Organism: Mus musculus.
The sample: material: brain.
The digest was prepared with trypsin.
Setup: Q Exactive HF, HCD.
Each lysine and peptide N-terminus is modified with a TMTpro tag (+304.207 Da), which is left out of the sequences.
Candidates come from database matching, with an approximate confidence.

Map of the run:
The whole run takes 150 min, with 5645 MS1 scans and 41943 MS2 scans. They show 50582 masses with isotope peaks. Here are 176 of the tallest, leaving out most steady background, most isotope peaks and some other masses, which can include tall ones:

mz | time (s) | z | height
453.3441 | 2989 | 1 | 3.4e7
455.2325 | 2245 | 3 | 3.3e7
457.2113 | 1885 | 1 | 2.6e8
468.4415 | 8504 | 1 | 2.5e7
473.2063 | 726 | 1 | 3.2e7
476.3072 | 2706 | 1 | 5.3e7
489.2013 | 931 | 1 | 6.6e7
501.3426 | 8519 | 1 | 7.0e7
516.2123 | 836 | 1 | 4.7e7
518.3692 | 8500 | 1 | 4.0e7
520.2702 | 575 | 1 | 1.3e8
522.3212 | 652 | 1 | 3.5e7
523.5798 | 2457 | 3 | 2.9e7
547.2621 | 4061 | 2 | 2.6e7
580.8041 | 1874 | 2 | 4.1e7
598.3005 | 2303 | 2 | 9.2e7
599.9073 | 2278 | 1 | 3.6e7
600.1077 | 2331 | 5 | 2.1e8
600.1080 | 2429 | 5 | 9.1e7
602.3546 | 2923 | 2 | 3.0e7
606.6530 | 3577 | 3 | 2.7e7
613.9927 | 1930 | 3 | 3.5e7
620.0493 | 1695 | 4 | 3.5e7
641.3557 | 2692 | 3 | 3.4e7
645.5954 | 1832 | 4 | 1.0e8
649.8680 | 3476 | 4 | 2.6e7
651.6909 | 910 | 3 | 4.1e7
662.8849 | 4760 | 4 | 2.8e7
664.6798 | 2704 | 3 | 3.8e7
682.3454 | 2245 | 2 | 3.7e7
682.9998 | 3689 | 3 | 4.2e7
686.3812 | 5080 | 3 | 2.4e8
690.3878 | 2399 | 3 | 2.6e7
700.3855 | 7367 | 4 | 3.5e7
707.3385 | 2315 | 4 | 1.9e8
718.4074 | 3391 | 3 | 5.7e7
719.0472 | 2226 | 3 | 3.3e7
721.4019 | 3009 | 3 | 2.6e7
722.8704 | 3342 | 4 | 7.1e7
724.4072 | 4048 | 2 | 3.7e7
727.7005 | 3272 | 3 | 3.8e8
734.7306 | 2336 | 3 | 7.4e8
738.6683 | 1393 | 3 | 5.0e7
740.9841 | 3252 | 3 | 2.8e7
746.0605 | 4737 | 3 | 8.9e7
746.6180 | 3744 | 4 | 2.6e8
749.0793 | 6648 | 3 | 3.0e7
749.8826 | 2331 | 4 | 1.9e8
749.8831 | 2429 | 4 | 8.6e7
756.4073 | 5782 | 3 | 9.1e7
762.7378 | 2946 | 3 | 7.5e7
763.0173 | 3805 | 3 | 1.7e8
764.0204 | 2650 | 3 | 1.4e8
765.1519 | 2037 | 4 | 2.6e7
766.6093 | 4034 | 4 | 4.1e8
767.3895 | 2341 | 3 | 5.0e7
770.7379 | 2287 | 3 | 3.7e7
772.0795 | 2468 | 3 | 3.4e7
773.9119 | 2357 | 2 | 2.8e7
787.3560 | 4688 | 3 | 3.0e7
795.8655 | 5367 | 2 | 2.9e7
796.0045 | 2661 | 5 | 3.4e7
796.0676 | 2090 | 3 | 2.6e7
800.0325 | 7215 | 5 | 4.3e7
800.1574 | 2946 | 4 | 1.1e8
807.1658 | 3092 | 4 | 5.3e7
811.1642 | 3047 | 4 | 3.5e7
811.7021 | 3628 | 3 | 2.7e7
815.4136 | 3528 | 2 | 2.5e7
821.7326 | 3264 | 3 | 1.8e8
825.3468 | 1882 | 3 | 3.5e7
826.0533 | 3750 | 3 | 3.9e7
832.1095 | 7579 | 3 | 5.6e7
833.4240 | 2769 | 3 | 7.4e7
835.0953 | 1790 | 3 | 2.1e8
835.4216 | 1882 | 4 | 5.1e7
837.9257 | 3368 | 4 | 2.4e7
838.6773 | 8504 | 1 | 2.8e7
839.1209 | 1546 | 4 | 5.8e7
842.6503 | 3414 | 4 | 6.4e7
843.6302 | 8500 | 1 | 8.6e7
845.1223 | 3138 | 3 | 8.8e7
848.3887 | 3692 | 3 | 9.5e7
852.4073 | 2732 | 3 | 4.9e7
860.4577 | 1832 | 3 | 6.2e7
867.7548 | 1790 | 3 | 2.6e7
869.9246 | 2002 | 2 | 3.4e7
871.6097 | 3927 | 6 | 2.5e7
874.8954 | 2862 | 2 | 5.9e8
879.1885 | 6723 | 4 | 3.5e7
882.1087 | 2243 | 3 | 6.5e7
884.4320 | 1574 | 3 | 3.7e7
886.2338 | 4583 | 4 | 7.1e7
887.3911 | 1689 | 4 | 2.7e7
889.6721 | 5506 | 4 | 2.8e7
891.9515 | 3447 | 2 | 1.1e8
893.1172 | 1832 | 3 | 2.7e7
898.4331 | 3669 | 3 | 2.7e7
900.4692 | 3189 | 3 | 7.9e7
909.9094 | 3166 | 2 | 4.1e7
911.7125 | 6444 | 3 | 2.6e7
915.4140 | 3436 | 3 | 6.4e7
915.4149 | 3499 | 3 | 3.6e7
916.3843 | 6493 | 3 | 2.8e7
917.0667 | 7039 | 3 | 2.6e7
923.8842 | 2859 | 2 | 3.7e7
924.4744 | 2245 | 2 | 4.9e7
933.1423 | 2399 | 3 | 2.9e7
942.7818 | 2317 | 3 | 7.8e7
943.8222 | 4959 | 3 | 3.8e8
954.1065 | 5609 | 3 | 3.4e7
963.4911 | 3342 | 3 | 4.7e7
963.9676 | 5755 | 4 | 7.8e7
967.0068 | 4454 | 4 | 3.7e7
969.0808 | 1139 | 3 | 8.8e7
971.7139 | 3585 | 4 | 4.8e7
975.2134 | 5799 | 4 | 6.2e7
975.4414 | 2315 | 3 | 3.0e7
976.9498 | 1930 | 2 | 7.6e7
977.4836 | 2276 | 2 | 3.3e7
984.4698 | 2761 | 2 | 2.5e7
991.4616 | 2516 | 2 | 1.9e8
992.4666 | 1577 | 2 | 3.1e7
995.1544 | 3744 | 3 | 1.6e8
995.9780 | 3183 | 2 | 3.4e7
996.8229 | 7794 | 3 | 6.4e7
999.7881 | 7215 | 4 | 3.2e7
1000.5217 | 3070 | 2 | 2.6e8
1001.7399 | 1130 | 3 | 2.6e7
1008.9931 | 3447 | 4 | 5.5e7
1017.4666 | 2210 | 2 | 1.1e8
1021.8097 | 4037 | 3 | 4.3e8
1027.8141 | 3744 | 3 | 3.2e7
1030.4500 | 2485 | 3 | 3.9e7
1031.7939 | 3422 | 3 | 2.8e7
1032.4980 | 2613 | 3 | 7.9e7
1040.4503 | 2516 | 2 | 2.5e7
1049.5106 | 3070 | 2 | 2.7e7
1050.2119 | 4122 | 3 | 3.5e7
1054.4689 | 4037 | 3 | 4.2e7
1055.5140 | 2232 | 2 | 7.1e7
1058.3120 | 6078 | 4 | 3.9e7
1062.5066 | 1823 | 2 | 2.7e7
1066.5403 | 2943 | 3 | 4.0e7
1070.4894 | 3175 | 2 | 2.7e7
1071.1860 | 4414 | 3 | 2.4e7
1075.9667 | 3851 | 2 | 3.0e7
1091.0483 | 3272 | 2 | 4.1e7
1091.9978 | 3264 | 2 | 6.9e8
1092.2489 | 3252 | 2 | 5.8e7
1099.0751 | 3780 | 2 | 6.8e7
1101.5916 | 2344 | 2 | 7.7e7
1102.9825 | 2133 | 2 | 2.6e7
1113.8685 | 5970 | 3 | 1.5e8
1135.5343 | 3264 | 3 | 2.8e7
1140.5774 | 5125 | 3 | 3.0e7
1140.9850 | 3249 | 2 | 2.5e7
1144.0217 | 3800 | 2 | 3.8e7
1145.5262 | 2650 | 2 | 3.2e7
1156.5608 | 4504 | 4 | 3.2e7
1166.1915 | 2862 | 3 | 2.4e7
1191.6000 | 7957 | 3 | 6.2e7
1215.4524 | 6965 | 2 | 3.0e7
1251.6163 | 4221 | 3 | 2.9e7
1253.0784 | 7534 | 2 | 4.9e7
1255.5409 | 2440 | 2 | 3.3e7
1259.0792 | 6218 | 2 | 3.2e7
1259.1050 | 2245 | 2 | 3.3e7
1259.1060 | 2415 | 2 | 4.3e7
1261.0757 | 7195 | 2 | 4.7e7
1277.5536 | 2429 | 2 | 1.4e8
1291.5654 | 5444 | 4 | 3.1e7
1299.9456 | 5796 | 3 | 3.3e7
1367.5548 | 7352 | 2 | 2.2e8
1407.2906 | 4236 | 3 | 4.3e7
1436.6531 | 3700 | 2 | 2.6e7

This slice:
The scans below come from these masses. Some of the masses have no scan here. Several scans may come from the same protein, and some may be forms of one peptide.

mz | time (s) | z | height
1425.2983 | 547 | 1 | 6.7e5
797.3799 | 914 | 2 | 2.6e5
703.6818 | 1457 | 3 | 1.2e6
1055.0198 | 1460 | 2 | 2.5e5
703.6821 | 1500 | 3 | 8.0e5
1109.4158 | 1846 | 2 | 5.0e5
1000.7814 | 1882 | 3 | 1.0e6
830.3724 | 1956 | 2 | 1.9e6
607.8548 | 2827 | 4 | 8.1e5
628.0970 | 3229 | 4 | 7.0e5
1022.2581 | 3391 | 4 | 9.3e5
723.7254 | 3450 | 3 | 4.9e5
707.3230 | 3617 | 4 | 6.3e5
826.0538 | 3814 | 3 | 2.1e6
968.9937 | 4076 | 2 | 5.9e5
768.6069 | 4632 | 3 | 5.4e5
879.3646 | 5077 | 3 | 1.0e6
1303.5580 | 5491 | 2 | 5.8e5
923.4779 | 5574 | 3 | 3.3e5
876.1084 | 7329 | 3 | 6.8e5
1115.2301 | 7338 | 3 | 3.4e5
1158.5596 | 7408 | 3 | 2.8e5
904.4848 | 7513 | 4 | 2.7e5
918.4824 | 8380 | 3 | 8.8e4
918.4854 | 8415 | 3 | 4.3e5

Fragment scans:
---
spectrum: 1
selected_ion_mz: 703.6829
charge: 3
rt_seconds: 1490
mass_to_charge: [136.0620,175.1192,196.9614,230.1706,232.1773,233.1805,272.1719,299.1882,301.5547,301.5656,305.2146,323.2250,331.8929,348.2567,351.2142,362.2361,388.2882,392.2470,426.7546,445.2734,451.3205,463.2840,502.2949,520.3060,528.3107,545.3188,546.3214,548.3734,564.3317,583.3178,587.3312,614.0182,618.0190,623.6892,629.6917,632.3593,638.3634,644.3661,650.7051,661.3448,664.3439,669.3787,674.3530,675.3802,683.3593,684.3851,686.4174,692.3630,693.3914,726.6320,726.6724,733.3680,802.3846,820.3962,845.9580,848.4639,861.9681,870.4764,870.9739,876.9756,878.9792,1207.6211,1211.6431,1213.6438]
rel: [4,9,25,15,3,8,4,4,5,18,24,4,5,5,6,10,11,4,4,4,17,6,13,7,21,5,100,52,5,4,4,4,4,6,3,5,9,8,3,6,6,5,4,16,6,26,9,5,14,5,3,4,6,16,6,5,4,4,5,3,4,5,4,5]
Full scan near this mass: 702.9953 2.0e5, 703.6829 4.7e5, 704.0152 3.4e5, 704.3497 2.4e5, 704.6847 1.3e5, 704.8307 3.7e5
Interpretation: GTT[Phospho]PPRSPESS[Phospho]PK
Confidence: 50%
Next best: GTT[Phospho]PPRS[Phospho]PESSPK (prob. 15%); GTT[Phospho]PPRSPES[Phospho]SPK (prob. 15%); GTTPPRS[Phospho]PESS[Phospho]PK (prob. 10%)
The peaks do not settle the modification site.
Source protein: Junctophilin-1 (Jph1, Q9ET80)
Marked peaks under the best match: 305.2146: tag ion | 351.2142: PPR internal | 362.2361: b1 | 445.2734: b2-H2O | 451.3205: y1 | 463.2840: b2 | 546.3214: b3-H3PO4 | 548.3734: y2 | 587.3312: y8-H3PO4(2+) | 664.3439: PPRSPE internal | 684.3851: y10-H3PO4(2+) | 733.3680: y10(2+) | 820.3962: b5-H2O

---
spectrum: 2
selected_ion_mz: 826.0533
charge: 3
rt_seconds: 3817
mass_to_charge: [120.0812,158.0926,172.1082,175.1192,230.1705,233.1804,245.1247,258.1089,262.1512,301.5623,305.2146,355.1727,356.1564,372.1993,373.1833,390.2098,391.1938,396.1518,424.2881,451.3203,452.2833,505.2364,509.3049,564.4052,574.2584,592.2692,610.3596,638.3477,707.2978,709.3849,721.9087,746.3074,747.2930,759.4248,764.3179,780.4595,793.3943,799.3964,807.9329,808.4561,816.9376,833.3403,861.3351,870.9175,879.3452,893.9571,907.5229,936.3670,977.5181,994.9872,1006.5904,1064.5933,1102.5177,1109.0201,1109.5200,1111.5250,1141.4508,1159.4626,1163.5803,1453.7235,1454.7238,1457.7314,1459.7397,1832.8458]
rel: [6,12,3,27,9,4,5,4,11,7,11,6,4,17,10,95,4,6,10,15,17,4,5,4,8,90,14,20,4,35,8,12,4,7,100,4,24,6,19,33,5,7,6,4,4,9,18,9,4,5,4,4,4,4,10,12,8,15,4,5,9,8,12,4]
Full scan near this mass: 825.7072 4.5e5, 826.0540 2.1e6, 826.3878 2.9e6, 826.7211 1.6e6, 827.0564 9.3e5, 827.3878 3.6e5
Interpretation: FGEAVVVGRPGS[Phospho]GDGDSDQSR
Confidence: 99%
Next best: none found
Source protein: Voltage-dependent R-type calcium channel subunit alpha-1E (Cacna1e, Q61290)
Marked peaks: 120.0812: imm F | 158.0926: y1-NH3 | 175.1192: y1 | 245.1247: y2-NH3 | 258.1089: GEA internal | 262.1512: y2 | 305.2146: tag ion | 372.1993: y3-H2O | 373.1833: y3-NH3 | 390.2098: y3 | 424.2881: a1 | 452.2833: b1 | 505.2364: y4 | 509.3049: b2 | 574.2584: y5-H2O | 592.2692: y5 | 610.3596: b9(2+) | 638.3477: b3 | 707.2978: y6 | 709.3849: b4 | 721.9087: b12-H3PO4(2+) | 746.3074: y7-H2O | 747.2930: y7-NH3 | 764.3179: y7 | 780.4595: a5 | 793.3943: prec-H3PO4(3+) | 807.9329: b14-H3PO4(2+) | 808.4561: b5 | 861.3351: y8-H2O | 870.9175: y18-H3PO4(2+) | 879.3452: y8 | 893.9571: b16-H3PO4(2+) | 907.5229: b6 | 936.3670: y9 | 994.9872: b18-H3PO4(2+) | 1006.5904: b7 | 1159.4626: y12-H3PO4

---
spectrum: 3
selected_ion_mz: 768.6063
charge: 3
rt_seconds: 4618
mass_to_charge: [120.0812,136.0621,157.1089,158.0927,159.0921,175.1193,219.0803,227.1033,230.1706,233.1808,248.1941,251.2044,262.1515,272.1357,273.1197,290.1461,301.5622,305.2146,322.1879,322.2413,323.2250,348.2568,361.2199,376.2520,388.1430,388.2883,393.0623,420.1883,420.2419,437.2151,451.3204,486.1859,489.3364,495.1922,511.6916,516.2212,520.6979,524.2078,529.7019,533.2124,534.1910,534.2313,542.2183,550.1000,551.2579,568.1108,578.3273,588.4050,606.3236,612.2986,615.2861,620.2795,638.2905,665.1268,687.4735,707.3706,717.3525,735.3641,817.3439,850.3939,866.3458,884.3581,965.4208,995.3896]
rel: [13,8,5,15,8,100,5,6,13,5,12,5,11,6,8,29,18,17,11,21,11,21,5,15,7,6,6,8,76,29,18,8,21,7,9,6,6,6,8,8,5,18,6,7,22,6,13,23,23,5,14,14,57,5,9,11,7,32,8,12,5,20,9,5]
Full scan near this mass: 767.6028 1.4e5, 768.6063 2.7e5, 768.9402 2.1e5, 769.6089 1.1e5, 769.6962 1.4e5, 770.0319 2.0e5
Interpretation: not identified

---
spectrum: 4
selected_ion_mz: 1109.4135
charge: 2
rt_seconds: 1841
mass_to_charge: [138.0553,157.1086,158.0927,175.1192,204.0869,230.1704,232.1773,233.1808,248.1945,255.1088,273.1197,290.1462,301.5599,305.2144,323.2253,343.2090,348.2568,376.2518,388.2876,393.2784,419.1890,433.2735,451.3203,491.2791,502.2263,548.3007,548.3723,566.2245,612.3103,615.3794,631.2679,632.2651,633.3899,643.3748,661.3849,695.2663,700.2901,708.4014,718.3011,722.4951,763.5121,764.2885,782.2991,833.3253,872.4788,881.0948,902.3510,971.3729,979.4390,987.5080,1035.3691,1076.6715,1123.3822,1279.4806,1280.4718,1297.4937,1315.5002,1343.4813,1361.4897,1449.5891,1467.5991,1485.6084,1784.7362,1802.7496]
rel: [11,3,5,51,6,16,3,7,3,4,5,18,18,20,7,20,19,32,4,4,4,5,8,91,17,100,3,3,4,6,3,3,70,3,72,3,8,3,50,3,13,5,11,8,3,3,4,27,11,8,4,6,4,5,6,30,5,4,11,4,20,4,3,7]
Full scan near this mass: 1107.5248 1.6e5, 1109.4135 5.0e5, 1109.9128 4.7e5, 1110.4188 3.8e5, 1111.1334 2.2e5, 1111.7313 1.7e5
Interpretation: ADGIPNDS[Phospho]S[Phospho]DSEM[Oxidation]EDR
Confidence: 75%
Next best: ADGIPNDS[Phospho]SDS[Phospho]EM[Oxidation]EDR (prob. 15%); ADGIPNDSS[Phospho]DS[Phospho]EM[Oxidation]EDR (prob. 5%)
The peaks do not settle the modification site.
Source protein: 3'-5' RNA helicase YTHDC2 (Ythdc2, B2RR83)
Marked peaks under the best match: 157.1086: y1-H2O | 158.0927: y1-NH3 | 175.1192: y1 | 273.1197: y2-NH3 | 290.1462: y2 | 305.2144: tag ion | 348.2568: a1 | 376.2518: b1 | 419.1890: y3 | 491.2791: b2 | 502.2263: y4-CH4SO | 548.3007: b3 | 566.2245: y4 | 631.2679: y5-CH4SO | 633.3899: a4 | 643.3748: b4-H2O | 661.3849: b4 | 695.2663: y5 | 718.3011: y6-CH4SO | 764.2885: y6-H2O | 782.2991: y6 | 833.3253: y7-CH4SO | 872.4788: b6 | 987.5080: b7

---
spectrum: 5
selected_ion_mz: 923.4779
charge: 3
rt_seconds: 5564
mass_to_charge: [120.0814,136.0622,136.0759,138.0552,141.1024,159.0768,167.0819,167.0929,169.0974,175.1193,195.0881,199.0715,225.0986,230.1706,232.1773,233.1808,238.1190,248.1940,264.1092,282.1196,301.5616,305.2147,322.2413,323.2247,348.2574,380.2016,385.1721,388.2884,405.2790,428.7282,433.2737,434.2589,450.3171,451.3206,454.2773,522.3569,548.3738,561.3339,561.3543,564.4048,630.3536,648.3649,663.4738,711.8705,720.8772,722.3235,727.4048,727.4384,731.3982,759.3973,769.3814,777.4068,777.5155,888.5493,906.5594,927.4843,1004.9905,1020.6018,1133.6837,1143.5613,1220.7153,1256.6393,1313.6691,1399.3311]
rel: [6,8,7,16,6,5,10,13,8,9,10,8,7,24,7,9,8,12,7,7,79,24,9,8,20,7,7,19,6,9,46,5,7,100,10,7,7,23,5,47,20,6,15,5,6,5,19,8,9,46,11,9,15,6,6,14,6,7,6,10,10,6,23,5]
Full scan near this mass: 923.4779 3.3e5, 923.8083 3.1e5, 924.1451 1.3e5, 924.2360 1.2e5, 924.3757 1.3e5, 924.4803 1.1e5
Interpretation: QQS[Phospho]EPASELGHSLNENVLK
Confidence: 90%
Next best: QQSEPAS[Phospho]ELGHSLNENVLK (prob. 10%)
The peaks do not settle the modification site.
Source protein: ADP-ribosylation factor GTPase-activating protein 1 (Arfgap1, V9GXM1)
Marked peaks under the best match: 141.1024: PA-CO internal | 159.0768: AS internal | 167.0929: GH-CO internal | 169.0974: PA internal | 195.0881: GH internal | 225.0986: HS internal | 264.1092: GHS-H2O internal | 282.1196: GHS internal | 305.2147: tag ion | 385.1721: EPAS internal | 405.2790: a1 | 433.2737: b1 | 451.3206: y1 | 561.3339: b2 | 564.4048: y2 | 630.3536: b3-H3PO4 | 663.4738: y3 | 759.3973: b4-H3PO4 | 769.3814: b12-H3PO4(2+) | 777.5155: y4 | 888.5493: y5-H2O | 906.5594: y5 | 927.4843: b6-H3PO4 | 1020.6018: y6 | 1133.6837: y7 | 1143.5613: b8-H3PO4 | 1220.7153: y8 | 1256.6393: b9-H3PO4 | 1313.6691: b10-H3PO4

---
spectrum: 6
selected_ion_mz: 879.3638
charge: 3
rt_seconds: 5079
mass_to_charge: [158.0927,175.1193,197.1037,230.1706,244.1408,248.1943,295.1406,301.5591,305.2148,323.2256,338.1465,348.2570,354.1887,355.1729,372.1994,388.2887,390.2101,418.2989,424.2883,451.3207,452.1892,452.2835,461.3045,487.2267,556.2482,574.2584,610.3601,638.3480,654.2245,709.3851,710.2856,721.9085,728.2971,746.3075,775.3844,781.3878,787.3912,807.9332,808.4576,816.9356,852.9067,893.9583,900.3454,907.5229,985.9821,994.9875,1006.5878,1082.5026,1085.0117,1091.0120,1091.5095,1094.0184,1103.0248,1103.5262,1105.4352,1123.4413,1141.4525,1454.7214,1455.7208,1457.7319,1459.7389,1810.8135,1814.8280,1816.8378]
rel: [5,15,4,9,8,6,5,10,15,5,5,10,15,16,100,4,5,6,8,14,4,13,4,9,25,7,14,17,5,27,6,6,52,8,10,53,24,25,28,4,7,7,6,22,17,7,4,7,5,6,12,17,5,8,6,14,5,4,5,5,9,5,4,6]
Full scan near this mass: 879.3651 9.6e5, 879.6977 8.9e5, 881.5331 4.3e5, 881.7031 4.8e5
Compared with scan 2, the neutral mass is about 159.93 Da heavier. The peaks in common include that scan's b1, b3, b4, b5, b6, b7, b9(2+) and y1.
Interpretation: FGEAVVVGRPGS[Phospho]GDGDS[Phospho]DQS[Phospho]R
Confidence: 95%
Next best: none found
Source protein: Voltage-dependent R-type calcium channel subunit alpha-1E (Cacna1e, Q61290)
Marked peaks: 158.0927: y1-NH3 | 175.1193: y1 | 244.1408: y2-H3PO4 | 305.2148: tag ion | 372.1994: y3-H3PO4 | 424.2883: a1 | 452.2835: b1 | 487.2267: y4-H3PO4 | 610.3601: b9(2+) | 638.3480: b3 | 654.2245: y5-H3PO4 | 709.3851: b4 | 721.9085: b12-H3PO4(2+) | 807.9332: b14-H3PO4(2+) | 808.4576: b5 | 893.9583: b16-H3PO4(2+) | 907.5229: b6 | 1006.5878: b7

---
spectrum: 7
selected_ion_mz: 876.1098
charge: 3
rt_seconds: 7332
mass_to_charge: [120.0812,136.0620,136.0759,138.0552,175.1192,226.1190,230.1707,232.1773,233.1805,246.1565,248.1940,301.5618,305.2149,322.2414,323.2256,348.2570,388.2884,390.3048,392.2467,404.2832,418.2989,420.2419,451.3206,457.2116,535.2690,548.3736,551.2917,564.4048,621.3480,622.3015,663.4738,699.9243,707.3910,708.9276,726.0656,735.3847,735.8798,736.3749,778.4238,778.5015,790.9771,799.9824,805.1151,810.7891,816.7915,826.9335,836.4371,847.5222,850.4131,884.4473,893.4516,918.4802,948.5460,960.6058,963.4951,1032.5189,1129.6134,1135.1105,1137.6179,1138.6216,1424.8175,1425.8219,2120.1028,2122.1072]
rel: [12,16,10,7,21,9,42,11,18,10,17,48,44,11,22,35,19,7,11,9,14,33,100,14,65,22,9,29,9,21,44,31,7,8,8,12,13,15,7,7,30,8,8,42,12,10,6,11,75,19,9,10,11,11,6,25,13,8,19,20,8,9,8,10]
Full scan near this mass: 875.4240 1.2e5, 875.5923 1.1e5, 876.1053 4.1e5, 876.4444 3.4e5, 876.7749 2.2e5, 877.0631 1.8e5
Interpretation: DDSLDLS[Phospho]PQGRLS[Phospho]DVLK
Confidence: 99%
Next best: none found
Source protein: E3 ubiquitin-protein ligase TRIP12 (Trip12, G5E870)
Marked peaks: 226.1190: PQ internal | 305.2149: tag ion | 392.2467: a1 | 420.2419: b1 | 451.3206: y1 | 535.2690: b2 | 564.4048: y2 | 622.3015: b3 | 663.4738: y3 | 699.9243: y10-H3PO4(2+) | 707.3910: a4 | 735.3847: b4 | 735.8798: b11-H3PO4(2+) | 736.3749: b11-H3PO4(2+)+i | 778.5015: y4 | 847.5222: y5-H3PO4 | 850.4131: b5 | 960.6058: y6-H3PO4 | 963.4951: b6 | 1032.5189: b7-H3PO4

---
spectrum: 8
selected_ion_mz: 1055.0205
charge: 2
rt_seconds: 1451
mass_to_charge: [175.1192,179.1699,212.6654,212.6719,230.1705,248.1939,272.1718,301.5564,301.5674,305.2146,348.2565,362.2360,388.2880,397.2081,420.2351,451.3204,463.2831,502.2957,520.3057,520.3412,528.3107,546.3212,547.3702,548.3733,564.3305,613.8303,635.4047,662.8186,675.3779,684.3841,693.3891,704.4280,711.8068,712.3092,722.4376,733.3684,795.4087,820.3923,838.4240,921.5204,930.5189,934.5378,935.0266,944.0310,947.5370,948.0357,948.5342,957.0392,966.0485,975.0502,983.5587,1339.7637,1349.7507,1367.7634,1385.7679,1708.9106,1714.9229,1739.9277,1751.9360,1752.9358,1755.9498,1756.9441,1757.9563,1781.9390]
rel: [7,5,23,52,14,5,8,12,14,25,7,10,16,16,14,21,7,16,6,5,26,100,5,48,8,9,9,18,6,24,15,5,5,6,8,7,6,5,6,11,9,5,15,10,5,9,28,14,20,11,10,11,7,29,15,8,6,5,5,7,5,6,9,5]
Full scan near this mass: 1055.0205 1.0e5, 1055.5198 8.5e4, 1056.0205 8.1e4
Interpretation: GTT[Phospho]PPRS[Phospho]PESSPK
Confidence: 95%
Next best: none found
Source protein: Junctophilin-1 (Jph1, Q9ET80)
Marked peaks: 305.2146: tag ion | 362.2360: b1 | 451.3204: y1 | 463.2831: b2 | 546.3212: b3-H3PO4 | 548.3733: y2 | 635.4047: y3 | 684.3841: y10-H3PO4(2+) | 704.4280: y4-H2O | 722.4376: y4 | 733.3684: y10(2+) | 820.3923: b5-H2O | 930.5189: y6-H2O | 948.5342: y6 | 1367.7634: y10-H3PO4

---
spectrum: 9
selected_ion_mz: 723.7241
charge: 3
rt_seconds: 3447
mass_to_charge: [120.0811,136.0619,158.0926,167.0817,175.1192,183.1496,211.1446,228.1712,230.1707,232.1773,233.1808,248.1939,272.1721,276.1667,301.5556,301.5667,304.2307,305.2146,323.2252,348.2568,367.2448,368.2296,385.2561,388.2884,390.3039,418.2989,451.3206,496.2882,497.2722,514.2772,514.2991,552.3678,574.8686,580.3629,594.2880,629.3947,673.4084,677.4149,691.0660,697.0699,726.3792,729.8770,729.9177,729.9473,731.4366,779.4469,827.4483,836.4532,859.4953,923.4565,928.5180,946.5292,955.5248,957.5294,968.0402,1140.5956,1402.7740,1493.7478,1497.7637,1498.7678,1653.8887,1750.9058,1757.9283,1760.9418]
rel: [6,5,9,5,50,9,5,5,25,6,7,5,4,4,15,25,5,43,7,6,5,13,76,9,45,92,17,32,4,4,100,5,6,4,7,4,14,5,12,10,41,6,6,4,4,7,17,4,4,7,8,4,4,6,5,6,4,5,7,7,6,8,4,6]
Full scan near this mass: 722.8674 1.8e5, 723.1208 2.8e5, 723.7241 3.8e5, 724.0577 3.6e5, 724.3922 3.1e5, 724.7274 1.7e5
Interpretation: LPNSKQS[Phospho]PDEPLR
Confidence: 99%
Next best: none found
Source protein: TAR DNA-binding protein 43 (Tardbp, Q921F2)
Marked peaks: 158.0926: y1-NH3 | 175.1192: y1 | 183.1496: PL-CO internal | 211.1446: PL internal | 305.2146: tag ion | 367.2448: y3-H2O | 368.2296: y3-NH3 | 385.2561: y3 | 390.3039: a1 | 418.2989: b1 | 496.2882: y4-H2O | 497.2722: y4-NH3 | 514.2991: y4 | 574.8686: b5(2+) | 629.3947: b3 | 673.4084: b7-H3PO4(2+) | 691.0660: prec-H3PO4(3+) | 726.3792: y6 | 731.4366: PNSK internal | 779.4469: b9-H3PO4(2+) | 827.4483: y12-H3PO4(2+) | 859.4953: PNSKQ internal | 923.4565: y8-H3PO4 | 1653.8887: y12-H3PO4

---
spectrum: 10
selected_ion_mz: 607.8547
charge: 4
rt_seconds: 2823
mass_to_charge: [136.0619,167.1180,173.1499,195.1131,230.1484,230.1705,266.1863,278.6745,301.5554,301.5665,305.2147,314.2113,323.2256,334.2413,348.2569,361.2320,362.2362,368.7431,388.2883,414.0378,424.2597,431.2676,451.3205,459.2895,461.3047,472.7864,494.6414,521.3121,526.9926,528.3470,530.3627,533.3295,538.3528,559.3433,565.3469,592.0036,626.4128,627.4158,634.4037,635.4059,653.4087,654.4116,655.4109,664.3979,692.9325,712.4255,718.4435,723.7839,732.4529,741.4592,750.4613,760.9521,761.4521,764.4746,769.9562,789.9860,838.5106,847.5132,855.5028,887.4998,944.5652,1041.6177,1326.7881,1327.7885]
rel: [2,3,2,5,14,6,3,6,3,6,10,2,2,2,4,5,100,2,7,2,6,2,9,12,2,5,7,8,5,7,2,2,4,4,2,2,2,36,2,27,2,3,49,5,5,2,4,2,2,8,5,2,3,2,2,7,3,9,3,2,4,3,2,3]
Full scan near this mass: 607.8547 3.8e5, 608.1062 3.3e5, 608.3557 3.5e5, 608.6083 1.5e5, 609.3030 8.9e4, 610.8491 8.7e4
Interpretation: GPPVPPPPKHT[Phospho]PSK
Confidence: 99%
Next best: none found
Source protein: Myc box-dependent-interacting protein 1 (Bin1, O08539)
Marked peaks: 167.1180: PP-CO internal | 195.1131: PP internal | 305.2147: tag ion | 334.2413: a1 | 362.2362: b1 | 451.3205: y1 | 459.2895: b2 | 528.3470: a3 | 530.3627: PK internal | 538.3528: y2 | 592.0036: y10(3+) | 627.4158: a4 | 635.4059: y3 | 655.4109: b4 | 692.9325: y7-H3PO4(2+) | 718.4435: y4-H3PO4 | 741.4592: y8-H3PO4(2+) | 764.4746: PPKH internal | 789.9860: y9-H3PO4(2+) | 838.5106: y10-H3PO4(2+) | 855.5028: y5-H3PO4 | 887.4998: y10(2+)

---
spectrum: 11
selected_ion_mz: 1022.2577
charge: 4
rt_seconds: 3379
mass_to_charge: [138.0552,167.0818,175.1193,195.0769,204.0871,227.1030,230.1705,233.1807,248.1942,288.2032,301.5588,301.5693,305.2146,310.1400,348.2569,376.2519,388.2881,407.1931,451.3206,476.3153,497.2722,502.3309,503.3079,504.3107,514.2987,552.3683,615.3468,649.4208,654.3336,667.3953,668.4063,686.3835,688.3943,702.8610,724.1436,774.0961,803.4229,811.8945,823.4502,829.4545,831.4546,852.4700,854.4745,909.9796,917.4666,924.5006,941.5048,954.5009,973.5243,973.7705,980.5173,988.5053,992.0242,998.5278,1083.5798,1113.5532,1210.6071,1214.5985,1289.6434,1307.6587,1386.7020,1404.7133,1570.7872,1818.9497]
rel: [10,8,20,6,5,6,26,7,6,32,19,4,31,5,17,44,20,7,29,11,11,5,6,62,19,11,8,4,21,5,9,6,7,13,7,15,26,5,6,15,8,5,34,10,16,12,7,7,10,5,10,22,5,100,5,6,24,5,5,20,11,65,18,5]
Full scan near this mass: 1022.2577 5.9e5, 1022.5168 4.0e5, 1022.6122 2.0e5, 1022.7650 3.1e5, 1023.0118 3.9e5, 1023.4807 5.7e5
Interpretation: AQPSDNAPEKGN[Deamidated]KS[Phospho]PS[Phospho]PPPDGSPAATPEIR
Confidence: 90%
Next best: none found
Source protein: Myc box-dependent-interacting protein 1 (Bin1, O08539)
Marked peaks: 175.1193: y1 | 227.1030: PE internal | 288.2032: y2 | 305.2146: tag ion | 310.1400: PPD internal | 348.2569: a1 | 376.2519: b1 | 407.1931: PPPD internal | 476.3153: a2 | 497.2722: y4-NH3 | 504.3107: b2 | 514.2987: y4 | 615.3468: y5 | 654.3336: y13(2+) | 686.3835: y6 | 688.3943: b4 | 702.8610: y14(2+) | 803.4229: b5 | 831.4546: PEKGN[Deamidated] internal | 852.4700: b11(2+) | 854.4745: y8 | 909.9796: b12(2+) | 917.4666: b6 | 941.5048: y9 | 980.5173: y10-H2O | 988.5053: b7 | 998.5278: y10 | 1113.5532: y11 | 1210.6071: y12 | 1214.5985: b9 | 1289.6434: y13-H2O | 1307.6587: y13 | 1386.7020: y14-H2O | 1404.7133: y14 | 1570.7872: y16-H3PO4 | 1818.9497: b12

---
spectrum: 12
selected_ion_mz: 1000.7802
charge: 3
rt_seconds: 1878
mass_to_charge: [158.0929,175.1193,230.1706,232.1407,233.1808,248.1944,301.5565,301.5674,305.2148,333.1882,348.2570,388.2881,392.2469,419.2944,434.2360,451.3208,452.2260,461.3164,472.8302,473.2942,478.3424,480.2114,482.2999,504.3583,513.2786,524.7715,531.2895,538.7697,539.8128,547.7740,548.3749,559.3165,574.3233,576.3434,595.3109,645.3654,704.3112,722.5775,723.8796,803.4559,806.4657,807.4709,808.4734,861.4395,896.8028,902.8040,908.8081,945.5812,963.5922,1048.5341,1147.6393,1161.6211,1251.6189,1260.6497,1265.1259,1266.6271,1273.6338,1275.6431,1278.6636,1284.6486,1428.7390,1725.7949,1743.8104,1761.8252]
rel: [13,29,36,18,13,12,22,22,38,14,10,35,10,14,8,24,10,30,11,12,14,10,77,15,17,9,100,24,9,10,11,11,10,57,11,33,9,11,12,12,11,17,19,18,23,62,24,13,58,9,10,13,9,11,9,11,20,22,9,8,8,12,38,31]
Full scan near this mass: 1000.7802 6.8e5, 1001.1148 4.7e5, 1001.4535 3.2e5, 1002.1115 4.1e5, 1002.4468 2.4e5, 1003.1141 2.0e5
Interpretation: RDS[Phospho]SESQLAST[Phospho]ES[Phospho]DKPTTGR
Confidence: 35%
Next best: RDS[Phospho]SESQLAS[Phospho]TES[Phospho]DKPTTGR (prob. 30%); RDSS[Phospho]ESQLAST[Phospho]ES[Phospho]DKPTTGR (prob. 15%); RDSS[Phospho]ESQLAS[Phospho]TES[Phospho]DKPTTGR (prob. 15%)
The peaks do not settle the modification site.
Source protein: Protein ARK2N (Ark2n, Q8BH50)
Marked peaks under the best match: 158.0929: y1-NH3 | 175.1193: y1 | 232.1407: y2 | 305.2148: tag ion | 333.1882: y3 | 434.2360: y4 | 461.3164: b1 | 473.2942: y6-H2O(2+) | 480.2114: b5(2+) | 482.2999: y6(2+) | 513.2786: y5-H2O | 531.2895: y5 | 538.7697: b7-H3PO4(2+) | 539.8128: y7(2+) | 559.3165: b2-NH3 | 574.3233: y8-H3PO4(2+) | 576.3434: b2 | 595.3109: b8-H3PO4(2+) | 645.3654: b3-H3PO4 | 861.4395: b5-H3PO4 | 945.5812: y6-H2O | 963.5922: y6 | 1147.6393: y8-H3PO4 | 1260.6497: b9-H3PO4

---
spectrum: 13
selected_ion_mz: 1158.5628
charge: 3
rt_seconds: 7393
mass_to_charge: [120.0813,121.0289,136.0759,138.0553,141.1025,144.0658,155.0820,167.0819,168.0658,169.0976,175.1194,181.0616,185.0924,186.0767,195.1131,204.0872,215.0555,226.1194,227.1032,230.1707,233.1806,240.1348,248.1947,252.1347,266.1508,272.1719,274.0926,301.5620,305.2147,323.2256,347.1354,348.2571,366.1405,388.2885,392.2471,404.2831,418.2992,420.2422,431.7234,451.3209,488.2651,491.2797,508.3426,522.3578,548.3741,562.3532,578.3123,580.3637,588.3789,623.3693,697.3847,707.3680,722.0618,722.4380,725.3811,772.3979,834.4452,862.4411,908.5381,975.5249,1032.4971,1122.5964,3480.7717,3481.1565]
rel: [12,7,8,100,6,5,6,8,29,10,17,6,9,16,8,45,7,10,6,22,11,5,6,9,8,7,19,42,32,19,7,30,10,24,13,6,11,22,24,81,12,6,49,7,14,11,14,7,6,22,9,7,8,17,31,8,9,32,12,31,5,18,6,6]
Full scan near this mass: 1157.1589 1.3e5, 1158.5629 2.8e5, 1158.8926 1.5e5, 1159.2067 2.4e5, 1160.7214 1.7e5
Interpretation: DASFHIFPATSTAES[Phospho]S[Phospho]PAANVSVVDGK
Confidence: 20%
Next best: DASFHIFPATS[Phospho]TAESS[Phospho]PAANVSVVDGK (prob. 20%); DASFHIFPAT[Phospho]STAESS[Phospho]PAANVSVVDGK (prob. 15%); DASFHIFPATST[Phospho]AESS[Phospho]PAANVSVVDGK (prob. 10%)
The peaks do not settle the modification site.
Source protein: Oxysterol-binding protein-related protein 6 (Osbpl6, Q8BXR9), if the peptide is right
Marked peaks under the best match: 120.0813: imm F | 240.1348: PAA internal | 305.2147: tag ion | 392.2471: a1 | 420.2422: b1 | 431.7234: b5(2+) | 451.3209: y1 | 488.2651: b6(2+) | 491.2797: b2 | 508.3426: y2 | 578.3123: b3 | 623.3693: y3 | 697.3847: a4 | 707.3680: b4-H2O | 722.4380: y4 | 725.3811: b4 | 834.4452: a5 | 862.4411: b5 | 908.5381: y6 | 975.5249: b6 | 1122.5964: b7

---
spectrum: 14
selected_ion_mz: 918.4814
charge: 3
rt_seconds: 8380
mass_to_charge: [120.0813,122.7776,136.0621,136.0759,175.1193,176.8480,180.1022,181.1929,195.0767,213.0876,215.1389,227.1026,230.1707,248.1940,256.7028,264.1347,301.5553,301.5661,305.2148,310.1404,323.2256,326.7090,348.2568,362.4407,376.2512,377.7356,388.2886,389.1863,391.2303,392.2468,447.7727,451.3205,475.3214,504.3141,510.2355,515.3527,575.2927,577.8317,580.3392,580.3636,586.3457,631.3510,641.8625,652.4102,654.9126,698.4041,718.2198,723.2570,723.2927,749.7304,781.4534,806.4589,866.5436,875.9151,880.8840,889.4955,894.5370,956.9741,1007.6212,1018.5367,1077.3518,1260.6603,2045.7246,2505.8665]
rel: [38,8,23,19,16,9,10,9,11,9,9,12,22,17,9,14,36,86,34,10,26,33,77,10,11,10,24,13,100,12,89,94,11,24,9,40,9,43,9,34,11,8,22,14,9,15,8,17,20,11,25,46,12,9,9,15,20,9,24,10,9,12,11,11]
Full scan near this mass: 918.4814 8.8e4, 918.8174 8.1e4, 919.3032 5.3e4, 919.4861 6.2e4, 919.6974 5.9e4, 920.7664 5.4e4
Interpretation: PLHELIM[Oxidation]QLLEET[Phospho]PEEK
Confidence: 99%
Next best: none found
Source protein: Platelet-activating factor acetylhydrolase IB subunit alpha2 (Pafah1b2, Q61206)
Marked peaks: 227.1026: PE internal | 305.2148: tag ion | 326.7090: b3(2+) | 389.1863: IM[Oxidation]Q internal | 391.2303: b4(2+) | 447.7727: b5(2+) | 451.3205: y1 | 504.3141: b6(2+) | 515.3527: b2 | 577.8317: b7(2+) | 580.3636: y2 | 641.8625: b8(2+) | 652.4102: b3 | 698.4041: b9(2+) | 781.4534: b4 | 806.4589: y4 | 866.5436: a5 | 889.4955: y5-H3PO4 | 894.5370: b5 | 1007.6212: b6 | 1018.5367: y6-H3PO4 | 1260.6603: y8-H3PO4

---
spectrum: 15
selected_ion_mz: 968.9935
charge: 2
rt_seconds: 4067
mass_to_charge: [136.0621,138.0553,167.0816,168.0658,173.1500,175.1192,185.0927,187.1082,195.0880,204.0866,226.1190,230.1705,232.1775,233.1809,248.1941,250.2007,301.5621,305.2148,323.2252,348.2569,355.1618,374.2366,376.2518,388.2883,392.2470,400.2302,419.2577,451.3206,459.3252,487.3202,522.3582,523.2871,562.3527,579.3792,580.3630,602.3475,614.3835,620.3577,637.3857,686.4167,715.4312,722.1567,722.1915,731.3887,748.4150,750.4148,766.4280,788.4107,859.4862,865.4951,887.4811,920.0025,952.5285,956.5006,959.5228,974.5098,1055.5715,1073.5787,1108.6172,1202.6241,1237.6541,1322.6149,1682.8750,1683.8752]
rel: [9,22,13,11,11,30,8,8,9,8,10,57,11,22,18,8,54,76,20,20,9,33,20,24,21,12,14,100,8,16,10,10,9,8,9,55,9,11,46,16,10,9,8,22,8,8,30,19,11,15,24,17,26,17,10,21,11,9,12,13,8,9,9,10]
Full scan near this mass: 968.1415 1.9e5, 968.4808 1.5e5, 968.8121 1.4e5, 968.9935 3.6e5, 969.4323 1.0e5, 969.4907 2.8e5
Interpretation: S[Phospho]LDEGVSVEGEK
Confidence: 99%
Next best: none found
Source protein: Voltage-dependent R-type calcium channel subunit alpha-1E (Cacna1e, Q61290)
Marked peaks: 305.2148: tag ion | 451.3206: y1 | 487.3202: b2-H3PO4 | 562.3527: y2-H2O | 580.3630: y2 | 602.3475: b3-H3PO4 | 620.3577: y3-NH3 | 637.3857: y3 | 731.3887: b4-H3PO4 | 748.4150: y4-H2O | 766.4280: y4 | 788.4107: b5-H3PO4 | 865.4951: y5 | 887.4811: b6-H3PO4 | 920.0025: prec-H3PO4(2+) | 952.5285: y6 | 974.5098: b7-H3PO4 | 1073.5787: b8-H3PO4 | 1108.6172: y8 | 1202.6241: b9-H3PO4 | 1237.6541: y9

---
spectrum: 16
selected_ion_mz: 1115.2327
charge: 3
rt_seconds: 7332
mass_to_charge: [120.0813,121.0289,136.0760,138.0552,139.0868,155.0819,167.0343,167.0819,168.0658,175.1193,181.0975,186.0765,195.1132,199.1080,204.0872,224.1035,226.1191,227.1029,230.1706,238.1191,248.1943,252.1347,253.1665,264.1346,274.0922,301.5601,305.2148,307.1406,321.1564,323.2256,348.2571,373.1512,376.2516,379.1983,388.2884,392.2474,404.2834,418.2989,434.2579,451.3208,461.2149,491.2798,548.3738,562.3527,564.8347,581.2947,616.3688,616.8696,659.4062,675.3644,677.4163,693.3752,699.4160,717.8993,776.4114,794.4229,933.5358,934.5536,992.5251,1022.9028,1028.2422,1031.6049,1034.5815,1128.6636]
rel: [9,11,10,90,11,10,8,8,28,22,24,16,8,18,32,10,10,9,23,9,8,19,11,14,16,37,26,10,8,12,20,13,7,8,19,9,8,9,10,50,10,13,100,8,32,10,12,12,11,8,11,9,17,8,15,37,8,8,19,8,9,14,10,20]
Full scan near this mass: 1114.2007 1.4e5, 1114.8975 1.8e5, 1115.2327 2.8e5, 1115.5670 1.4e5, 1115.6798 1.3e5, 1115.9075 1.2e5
Interpretation: ADTTTPTPTAILAPGS[Phospho]PAS[Phospho]PPGSLEPK at M+1
Confidence: 35%
Next best: ADTTTPTPT[Phospho]AILAPGS[Phospho]PASPPGSLEPK at M+1 (prob. 25%); ADTTTPTPT[Phospho]AILAPGSPAS[Phospho]PPGSLEPK at M+1 (prob. 20%)
The peaks do not settle the modification site.
Source protein: Bromodomain-containing protein 2 (Brd2, Q7JJ13)
Marked peaks under the best match: 226.1191: APG internal | 252.1347: PPG internal | 305.2148: tag ion | 348.2571: a1 | 376.2516: b1 | 451.3208: y1 | 491.2798: b2 | 548.3738: y2 | 564.8347: y8(2+) | 581.2947: PPGSLE internal | 659.4062: y3-H2O | 675.3644: b4-H2O | 677.4163: y3 | 693.3752: b4 | 776.4114: b5-H2O | 794.4229: b5 | 934.5536: y6 | 992.5251: b7 | 1031.6049: y7 | 1128.6636: y8

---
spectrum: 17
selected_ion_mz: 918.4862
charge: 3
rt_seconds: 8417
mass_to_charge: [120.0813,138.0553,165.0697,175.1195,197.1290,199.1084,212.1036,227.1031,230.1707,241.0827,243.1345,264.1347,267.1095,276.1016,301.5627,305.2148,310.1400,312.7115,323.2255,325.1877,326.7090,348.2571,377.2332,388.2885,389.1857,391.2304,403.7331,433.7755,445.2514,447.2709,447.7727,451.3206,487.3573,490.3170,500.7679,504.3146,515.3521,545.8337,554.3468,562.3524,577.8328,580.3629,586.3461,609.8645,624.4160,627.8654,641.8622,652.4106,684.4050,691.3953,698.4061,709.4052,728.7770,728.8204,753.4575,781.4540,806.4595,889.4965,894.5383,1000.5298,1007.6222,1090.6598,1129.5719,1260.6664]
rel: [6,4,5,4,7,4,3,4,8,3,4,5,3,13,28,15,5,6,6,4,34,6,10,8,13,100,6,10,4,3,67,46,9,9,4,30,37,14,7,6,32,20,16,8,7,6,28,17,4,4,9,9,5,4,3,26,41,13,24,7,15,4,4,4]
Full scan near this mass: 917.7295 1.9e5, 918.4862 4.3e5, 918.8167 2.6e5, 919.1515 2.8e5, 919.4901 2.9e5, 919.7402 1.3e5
The same precursor as scan 14. The peaks in common include that scan's b6, b6(2+), b7(2+), b8(2+), b9(2+), y1, y2 and y4.
Interpretation: PLHELIM[Oxidation]QLLEET[Phospho]PEEK
Confidence: 99%
Next best: none found
Source protein: Platelet-activating factor acetylhydrolase IB subunit alpha2 (Pafah1b2, Q61206)
Marked peaks: 199.1084: PE-CO internal | 227.1031: PE internal | 243.1345: EL internal | 267.1095: HE internal | 276.1016: M[Oxidation]Q internal | 305.2148: tag ion | 326.7090: b3(2+) | 389.1857: IM[Oxidation]Q internal | 391.2304: b4(2+) | 403.7331: y4(2+) | 445.2514: y5-H3PO4(2+) | 447.7727: b5(2+) | 451.3206: y1 | 487.3573: a2 | 504.3146: b6(2+) | 515.3521: b2 | 562.3524: y2-H2O | 577.8328: b7(2+) | 580.3629: y2 | 624.4160: a3 | 641.8622: b8(2+) | 652.4106: b3 | 691.3953: y3-H2O | 698.4061: b9(2+) | 709.4052: y3 | 753.4575: a4 | 781.4540: b4 | 806.4595: y4 | 889.4965: y5-H3PO4 | 894.5383: b5 | 1007.6222: b6 | 1090.6598: b7-CH4SO | 1260.6664: y8-H3PO4

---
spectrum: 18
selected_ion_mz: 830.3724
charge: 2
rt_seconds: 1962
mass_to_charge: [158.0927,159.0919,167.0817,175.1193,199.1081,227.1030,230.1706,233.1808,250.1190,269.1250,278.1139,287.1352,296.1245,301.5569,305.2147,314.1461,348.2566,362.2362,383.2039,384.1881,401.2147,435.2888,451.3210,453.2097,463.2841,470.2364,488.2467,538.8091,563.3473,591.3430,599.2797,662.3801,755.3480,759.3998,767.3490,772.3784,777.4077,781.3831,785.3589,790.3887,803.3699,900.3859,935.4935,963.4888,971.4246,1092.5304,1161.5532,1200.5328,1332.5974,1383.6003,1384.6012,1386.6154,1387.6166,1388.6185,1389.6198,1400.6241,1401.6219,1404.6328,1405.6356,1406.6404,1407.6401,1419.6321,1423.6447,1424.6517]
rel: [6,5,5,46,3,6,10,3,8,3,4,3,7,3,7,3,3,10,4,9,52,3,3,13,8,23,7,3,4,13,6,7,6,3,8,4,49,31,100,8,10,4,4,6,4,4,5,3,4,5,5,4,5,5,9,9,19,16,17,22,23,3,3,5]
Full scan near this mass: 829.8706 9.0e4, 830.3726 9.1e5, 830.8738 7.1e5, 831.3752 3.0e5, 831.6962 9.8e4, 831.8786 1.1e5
Interpretation: GTQADWES[Phospho]PER
Confidence: 99%
Next best: none found
Source protein: Voltage-dependent R-type calcium channel subunit alpha-1E (Cacna1e, Q61290)
Marked peaks: 158.0927: y1-NH3 | 159.0919: imm W | 175.1193: y1 | 199.1081: PE-CO internal | 227.1030: PE internal | 287.1352: y2-NH3 | 305.2147: tag ion | 362.2362: b1 | 383.2039: y3-H2O | 384.1881: y3-NH3 | 401.2147: y3 | 435.2888: a2 | 463.2841: b2 | 470.2364: y4-H3PO4 | 563.3473: a3 | 591.3430: b3 | 599.2797: y5-H3PO4 | 662.3801: b4 | 759.3998: b5-H2O | 777.4077: b5 | 781.3831: prec-H3PO4(2+) | 785.3589: y6-H3PO4 | 900.3859: y7-H3PO4 | 935.4935: a6 | 963.4888: b6 | 971.4246: y8-H3PO4 | 1092.5304: b7 | 1161.5532: b8-H3PO4 | 1200.5328: y10-H3PO4

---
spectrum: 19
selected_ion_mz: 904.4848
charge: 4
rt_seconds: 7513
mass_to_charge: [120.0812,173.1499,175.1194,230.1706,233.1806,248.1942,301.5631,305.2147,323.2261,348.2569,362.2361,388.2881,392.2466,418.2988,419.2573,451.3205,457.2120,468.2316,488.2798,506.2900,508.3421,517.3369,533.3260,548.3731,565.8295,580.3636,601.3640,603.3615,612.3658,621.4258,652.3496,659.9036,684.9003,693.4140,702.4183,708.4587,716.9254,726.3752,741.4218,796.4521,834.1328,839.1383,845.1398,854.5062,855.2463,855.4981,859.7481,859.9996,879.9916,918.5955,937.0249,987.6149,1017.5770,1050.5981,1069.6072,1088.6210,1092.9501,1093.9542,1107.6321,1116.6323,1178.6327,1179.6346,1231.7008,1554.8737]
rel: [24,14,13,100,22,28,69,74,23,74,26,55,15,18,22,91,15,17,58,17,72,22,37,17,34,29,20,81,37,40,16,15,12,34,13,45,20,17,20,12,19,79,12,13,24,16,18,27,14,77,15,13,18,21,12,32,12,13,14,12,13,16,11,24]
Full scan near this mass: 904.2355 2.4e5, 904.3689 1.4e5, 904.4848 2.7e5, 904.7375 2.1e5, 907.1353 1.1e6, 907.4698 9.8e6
Interpretation: GGS[Phospho]LKGDIGGLTSALDNQRS[Phospho]PLSLGK at M+1
Confidence: 80%
Next best: GGS[Phospho]LKGDIGGLTS[Phospho]ALDNQRSPLSLGK at M+1 (prob. 10%); GGS[Phospho]LKGDIGGLT[Phospho]SALDNQRSPLSLGK at M+1 (prob. 5%)
The peaks do not settle the modification site.
Source protein: Voltage-dependent R-type calcium channel subunit alpha-1E (Cacna1e, Q61290)
Marked peaks under the best match: 305.2147: tag ion | 362.2361: b1 | 419.2573: b2 | 451.3205: y1 | 488.2798: b3-H3PO4 | 508.3421: y2 | 517.3369: b5-H3PO4(2+) | 601.3640: b4-H3PO4 | 603.3615: b7-H3PO4(2+) | 621.4258: y3 | 652.3496: b7(2+) | 659.9036: b8-H3PO4(2+) | 693.4140: y10-H3PO4(2+) | 708.4587: y4 | 716.9254: b10-H3PO4(2+) | 918.5955: y6 | 937.0249: y15-H3PO4(2+) | 987.6149: y7-H3PO4 | 1050.5981: y18-H3PO4(2+)

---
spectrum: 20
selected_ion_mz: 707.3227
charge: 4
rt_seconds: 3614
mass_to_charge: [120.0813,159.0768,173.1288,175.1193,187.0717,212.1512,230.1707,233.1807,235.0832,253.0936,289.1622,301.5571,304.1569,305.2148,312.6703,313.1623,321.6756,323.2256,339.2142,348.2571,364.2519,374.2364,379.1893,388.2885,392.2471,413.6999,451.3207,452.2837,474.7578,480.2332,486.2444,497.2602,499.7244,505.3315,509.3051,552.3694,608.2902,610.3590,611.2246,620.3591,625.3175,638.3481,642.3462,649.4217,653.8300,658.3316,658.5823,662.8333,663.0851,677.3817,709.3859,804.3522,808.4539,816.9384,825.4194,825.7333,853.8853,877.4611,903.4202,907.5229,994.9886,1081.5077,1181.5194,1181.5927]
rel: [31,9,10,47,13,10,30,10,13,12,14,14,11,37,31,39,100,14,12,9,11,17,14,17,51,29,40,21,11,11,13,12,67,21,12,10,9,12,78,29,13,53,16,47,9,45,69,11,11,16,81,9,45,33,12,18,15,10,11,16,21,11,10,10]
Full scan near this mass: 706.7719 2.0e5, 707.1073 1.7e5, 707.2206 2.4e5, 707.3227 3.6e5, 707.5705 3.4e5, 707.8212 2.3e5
Compared with scan 6, the neutral mass is about 190.19 Da heavier. Shared peaks include scan 6's b1, b3, b4, b5, b6, b9(2+) and y1.
Interpretation: FGEAVVVGRPGSGDGDS[Phospho]DQS[Phospho]RNR
Confidence: 90%
Next best: FGEAVVVGRPGS[Phospho]GDGDSDQS[Phospho]RNR (prob. 5%)
The peaks do not settle the modification site.
Source protein: Voltage-dependent R-type calcium channel subunit alpha-1E (Cacna1e, Q61290)
Marked peaks under the best match: 120.0813: imm F | 175.1193: y1 | 289.1622: y2 | 305.2148: tag ion | 321.6756: y5-H3PO4(2+) | 379.1893: y6-H3PO4(2+) | 452.2837: b1 | 509.3051: b2 | 610.3590: b9(2+) | 638.3481: b3 | 642.3462: y5-H3PO4 | 709.3859: b4 | 808.4539: b5 | 816.9384: b14(2+) | 907.5229: b6 | 994.9886: b18-H3PO4(2+)

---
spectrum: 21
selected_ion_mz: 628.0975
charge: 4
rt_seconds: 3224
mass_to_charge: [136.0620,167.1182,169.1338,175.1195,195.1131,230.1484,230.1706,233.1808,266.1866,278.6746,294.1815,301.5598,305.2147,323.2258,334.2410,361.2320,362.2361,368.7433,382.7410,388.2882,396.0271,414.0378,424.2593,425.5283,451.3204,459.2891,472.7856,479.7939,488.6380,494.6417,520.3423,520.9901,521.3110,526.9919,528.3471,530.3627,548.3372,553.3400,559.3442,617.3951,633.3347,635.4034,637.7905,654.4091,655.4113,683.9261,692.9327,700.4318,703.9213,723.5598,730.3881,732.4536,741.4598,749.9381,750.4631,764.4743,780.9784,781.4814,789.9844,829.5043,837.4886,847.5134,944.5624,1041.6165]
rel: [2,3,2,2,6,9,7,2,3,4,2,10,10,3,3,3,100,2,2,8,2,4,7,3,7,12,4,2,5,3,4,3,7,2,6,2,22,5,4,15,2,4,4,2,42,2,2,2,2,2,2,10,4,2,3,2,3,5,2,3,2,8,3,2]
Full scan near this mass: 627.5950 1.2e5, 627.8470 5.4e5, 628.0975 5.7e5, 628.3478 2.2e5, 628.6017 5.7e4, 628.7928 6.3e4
Interpretation: GPPVPPPPKHT[Phospho]PS[Phospho]K at M+1
Confidence: 85%
Next best: none found
Source protein: Myc box-dependent-interacting protein 1 (Bin1, O08539)
Marked peaks: 167.1182: PP-CO internal | 195.1131: PP internal | 294.1815: PPV internal | 305.2147: tag ion | 334.2410: a1 | 362.2361: b1 | 451.3204: y1 | 459.2891: b2 | 520.3423: y2-H3PO4 | 528.3471: a3 | 530.3627: PK internal | 617.3951: y3-H3PO4 | 655.4113: b4 | 764.4743: PPKH internal

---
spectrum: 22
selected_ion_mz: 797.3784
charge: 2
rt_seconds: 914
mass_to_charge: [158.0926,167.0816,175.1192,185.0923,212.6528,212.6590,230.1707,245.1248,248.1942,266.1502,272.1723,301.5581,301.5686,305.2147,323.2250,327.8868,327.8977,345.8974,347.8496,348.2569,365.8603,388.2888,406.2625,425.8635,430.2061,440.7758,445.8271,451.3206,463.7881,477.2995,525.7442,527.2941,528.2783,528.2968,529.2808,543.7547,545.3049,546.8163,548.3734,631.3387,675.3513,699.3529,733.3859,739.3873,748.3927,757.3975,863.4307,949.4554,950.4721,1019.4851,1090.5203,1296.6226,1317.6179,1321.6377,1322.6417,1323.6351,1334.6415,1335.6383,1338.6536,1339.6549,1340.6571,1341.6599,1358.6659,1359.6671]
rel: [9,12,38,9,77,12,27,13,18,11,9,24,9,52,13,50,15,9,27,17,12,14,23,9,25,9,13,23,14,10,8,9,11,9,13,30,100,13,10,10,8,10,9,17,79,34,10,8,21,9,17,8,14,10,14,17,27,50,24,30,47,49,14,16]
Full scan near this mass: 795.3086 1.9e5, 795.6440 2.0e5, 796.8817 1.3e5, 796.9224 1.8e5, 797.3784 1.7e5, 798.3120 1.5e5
Interpretation: TAS[Phospho]SSTEPSVSR at M+1
Confidence: 70%
Next best: none found
Source protein: Oxysterol-binding protein-related protein 6 (Osbpl6, Q8BXR9), if the peptide is right
Marked peaks: 158.0926: y1-NH3 | 175.1192: y1 | 245.1248: y2-NH3 | 305.2147: tag ion | 406.2625: b1 | 477.2995: b2 | 527.2941: y5-H2O | 528.2783: y5-NH3 | 528.2968: y5-H2O+i | 529.2808: y5-NH3+i | 545.3049: y5 | 949.4554: y9 | 950.4721: b7-H3PO4

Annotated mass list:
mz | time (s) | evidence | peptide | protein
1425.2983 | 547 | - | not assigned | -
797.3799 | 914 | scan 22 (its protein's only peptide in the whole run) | TAS[Phospho]SSTEPSVSR at M+1 (uncertain) | Osbpl6, if the peptide is right (rests on one peptide)
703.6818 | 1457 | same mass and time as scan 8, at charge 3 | GTT[Phospho]PPRS[Phospho]PESSPK | Jph1
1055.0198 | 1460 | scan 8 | GTT[Phospho]PPRS[Phospho]PESSPK | Jph1
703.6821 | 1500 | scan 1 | GTT[Phospho]PPRSPESS[Phospho]PK (site uncertain) | Jph1
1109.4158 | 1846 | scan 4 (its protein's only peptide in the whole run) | ADGIPNDS[Phospho]S[Phospho]DSEM[Oxidation]EDR (site uncertain) | Ythdc2 (rests on one peptide)
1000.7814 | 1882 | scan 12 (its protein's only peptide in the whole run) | RDS[Phospho]SESQLAST[Phospho]ES[Phospho]DKPTTGR (site uncertain) | Ark2n (rests on one peptide)
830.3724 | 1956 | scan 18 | GTQADWES[Phospho]PER | Cacna1e
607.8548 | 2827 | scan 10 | GPPVPPPPKHT[Phospho]PSK | Bin1
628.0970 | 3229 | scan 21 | GPPVPPPPKHT[Phospho]PS[Phospho]K at M+1 | Bin1
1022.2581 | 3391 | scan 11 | AQPSDNAPEKGN[Deamidated]KS[Phospho]PS[Phospho]PPPDGSPAATPEIR | Bin1
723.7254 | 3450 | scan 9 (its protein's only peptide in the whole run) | LPNSKQS[Phospho]PDEPLR | Tardbp (rests on one peptide)
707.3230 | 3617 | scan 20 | FGEAVVVGRPGSGDGDS[Phospho]DQS[Phospho]RNR (site uncertain) | Cacna1e
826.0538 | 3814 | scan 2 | FGEAVVVGRPGS[Phospho]GDGDSDQSR | Cacna1e
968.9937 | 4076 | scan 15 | S[Phospho]LDEGVSVEGEK | Cacna1e
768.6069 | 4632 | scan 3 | not assigned | -
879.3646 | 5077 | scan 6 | FGEAVVVGRPGS[Phospho]GDGDS[Phospho]DQS[Phospho]R | Cacna1e
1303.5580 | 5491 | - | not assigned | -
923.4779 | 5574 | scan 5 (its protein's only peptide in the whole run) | QQS[Phospho]EPASELGHSLNENVLK (site uncertain) | Arfgap1 (rests on one peptide)
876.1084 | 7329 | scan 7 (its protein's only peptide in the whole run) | DDSLDLS[Phospho]PQGRLS[Phospho]DVLK | Trip12 (rests on one peptide)
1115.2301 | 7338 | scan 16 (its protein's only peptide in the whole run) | ADTTTPTPTAILAPGS[Phospho]PAS[Phospho]PPGSLEPK at M+1 (site uncertain) | Brd2 (rests on one peptide)
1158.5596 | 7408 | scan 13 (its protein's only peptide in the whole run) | DASFHIFPATSTAES[Phospho]S[Phospho]PAANVSVVDGK (only a guess) | Osbpl6, if the peptide is right (rests on one peptide)
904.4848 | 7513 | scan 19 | GGS[Phospho]LKGDIGGLTSALDNQRS[Phospho]PLSLGK at M+1 (site uncertain) | Cacna1e
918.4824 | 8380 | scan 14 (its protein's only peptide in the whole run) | PLHELIM[Oxidation]QLLEET[Phospho]PEEK | Pafah1b2 (rests on one peptide)
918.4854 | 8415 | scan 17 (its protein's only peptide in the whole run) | PLHELIM[Oxidation]QLLEET[Phospho]PEEK | Pafah1b2 (rests on one peptide)

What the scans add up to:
- Scans 2, 6, 15, 18, 19 and 20: 5 peptides of Voltage-dependent R-type calcium channel subunit alpha-1E (Cacna1e, Q61290). These scans cover residues 4-26, 854-879, 948-959 and 2066-2076 of its 2272 residues.
- Scans 10, 11 and 21: 2 peptides of Myc box-dependent-interacting protein 1 (Bin1, O08539). These scans cover residues 283-312 and 339-352 of its 588 residues.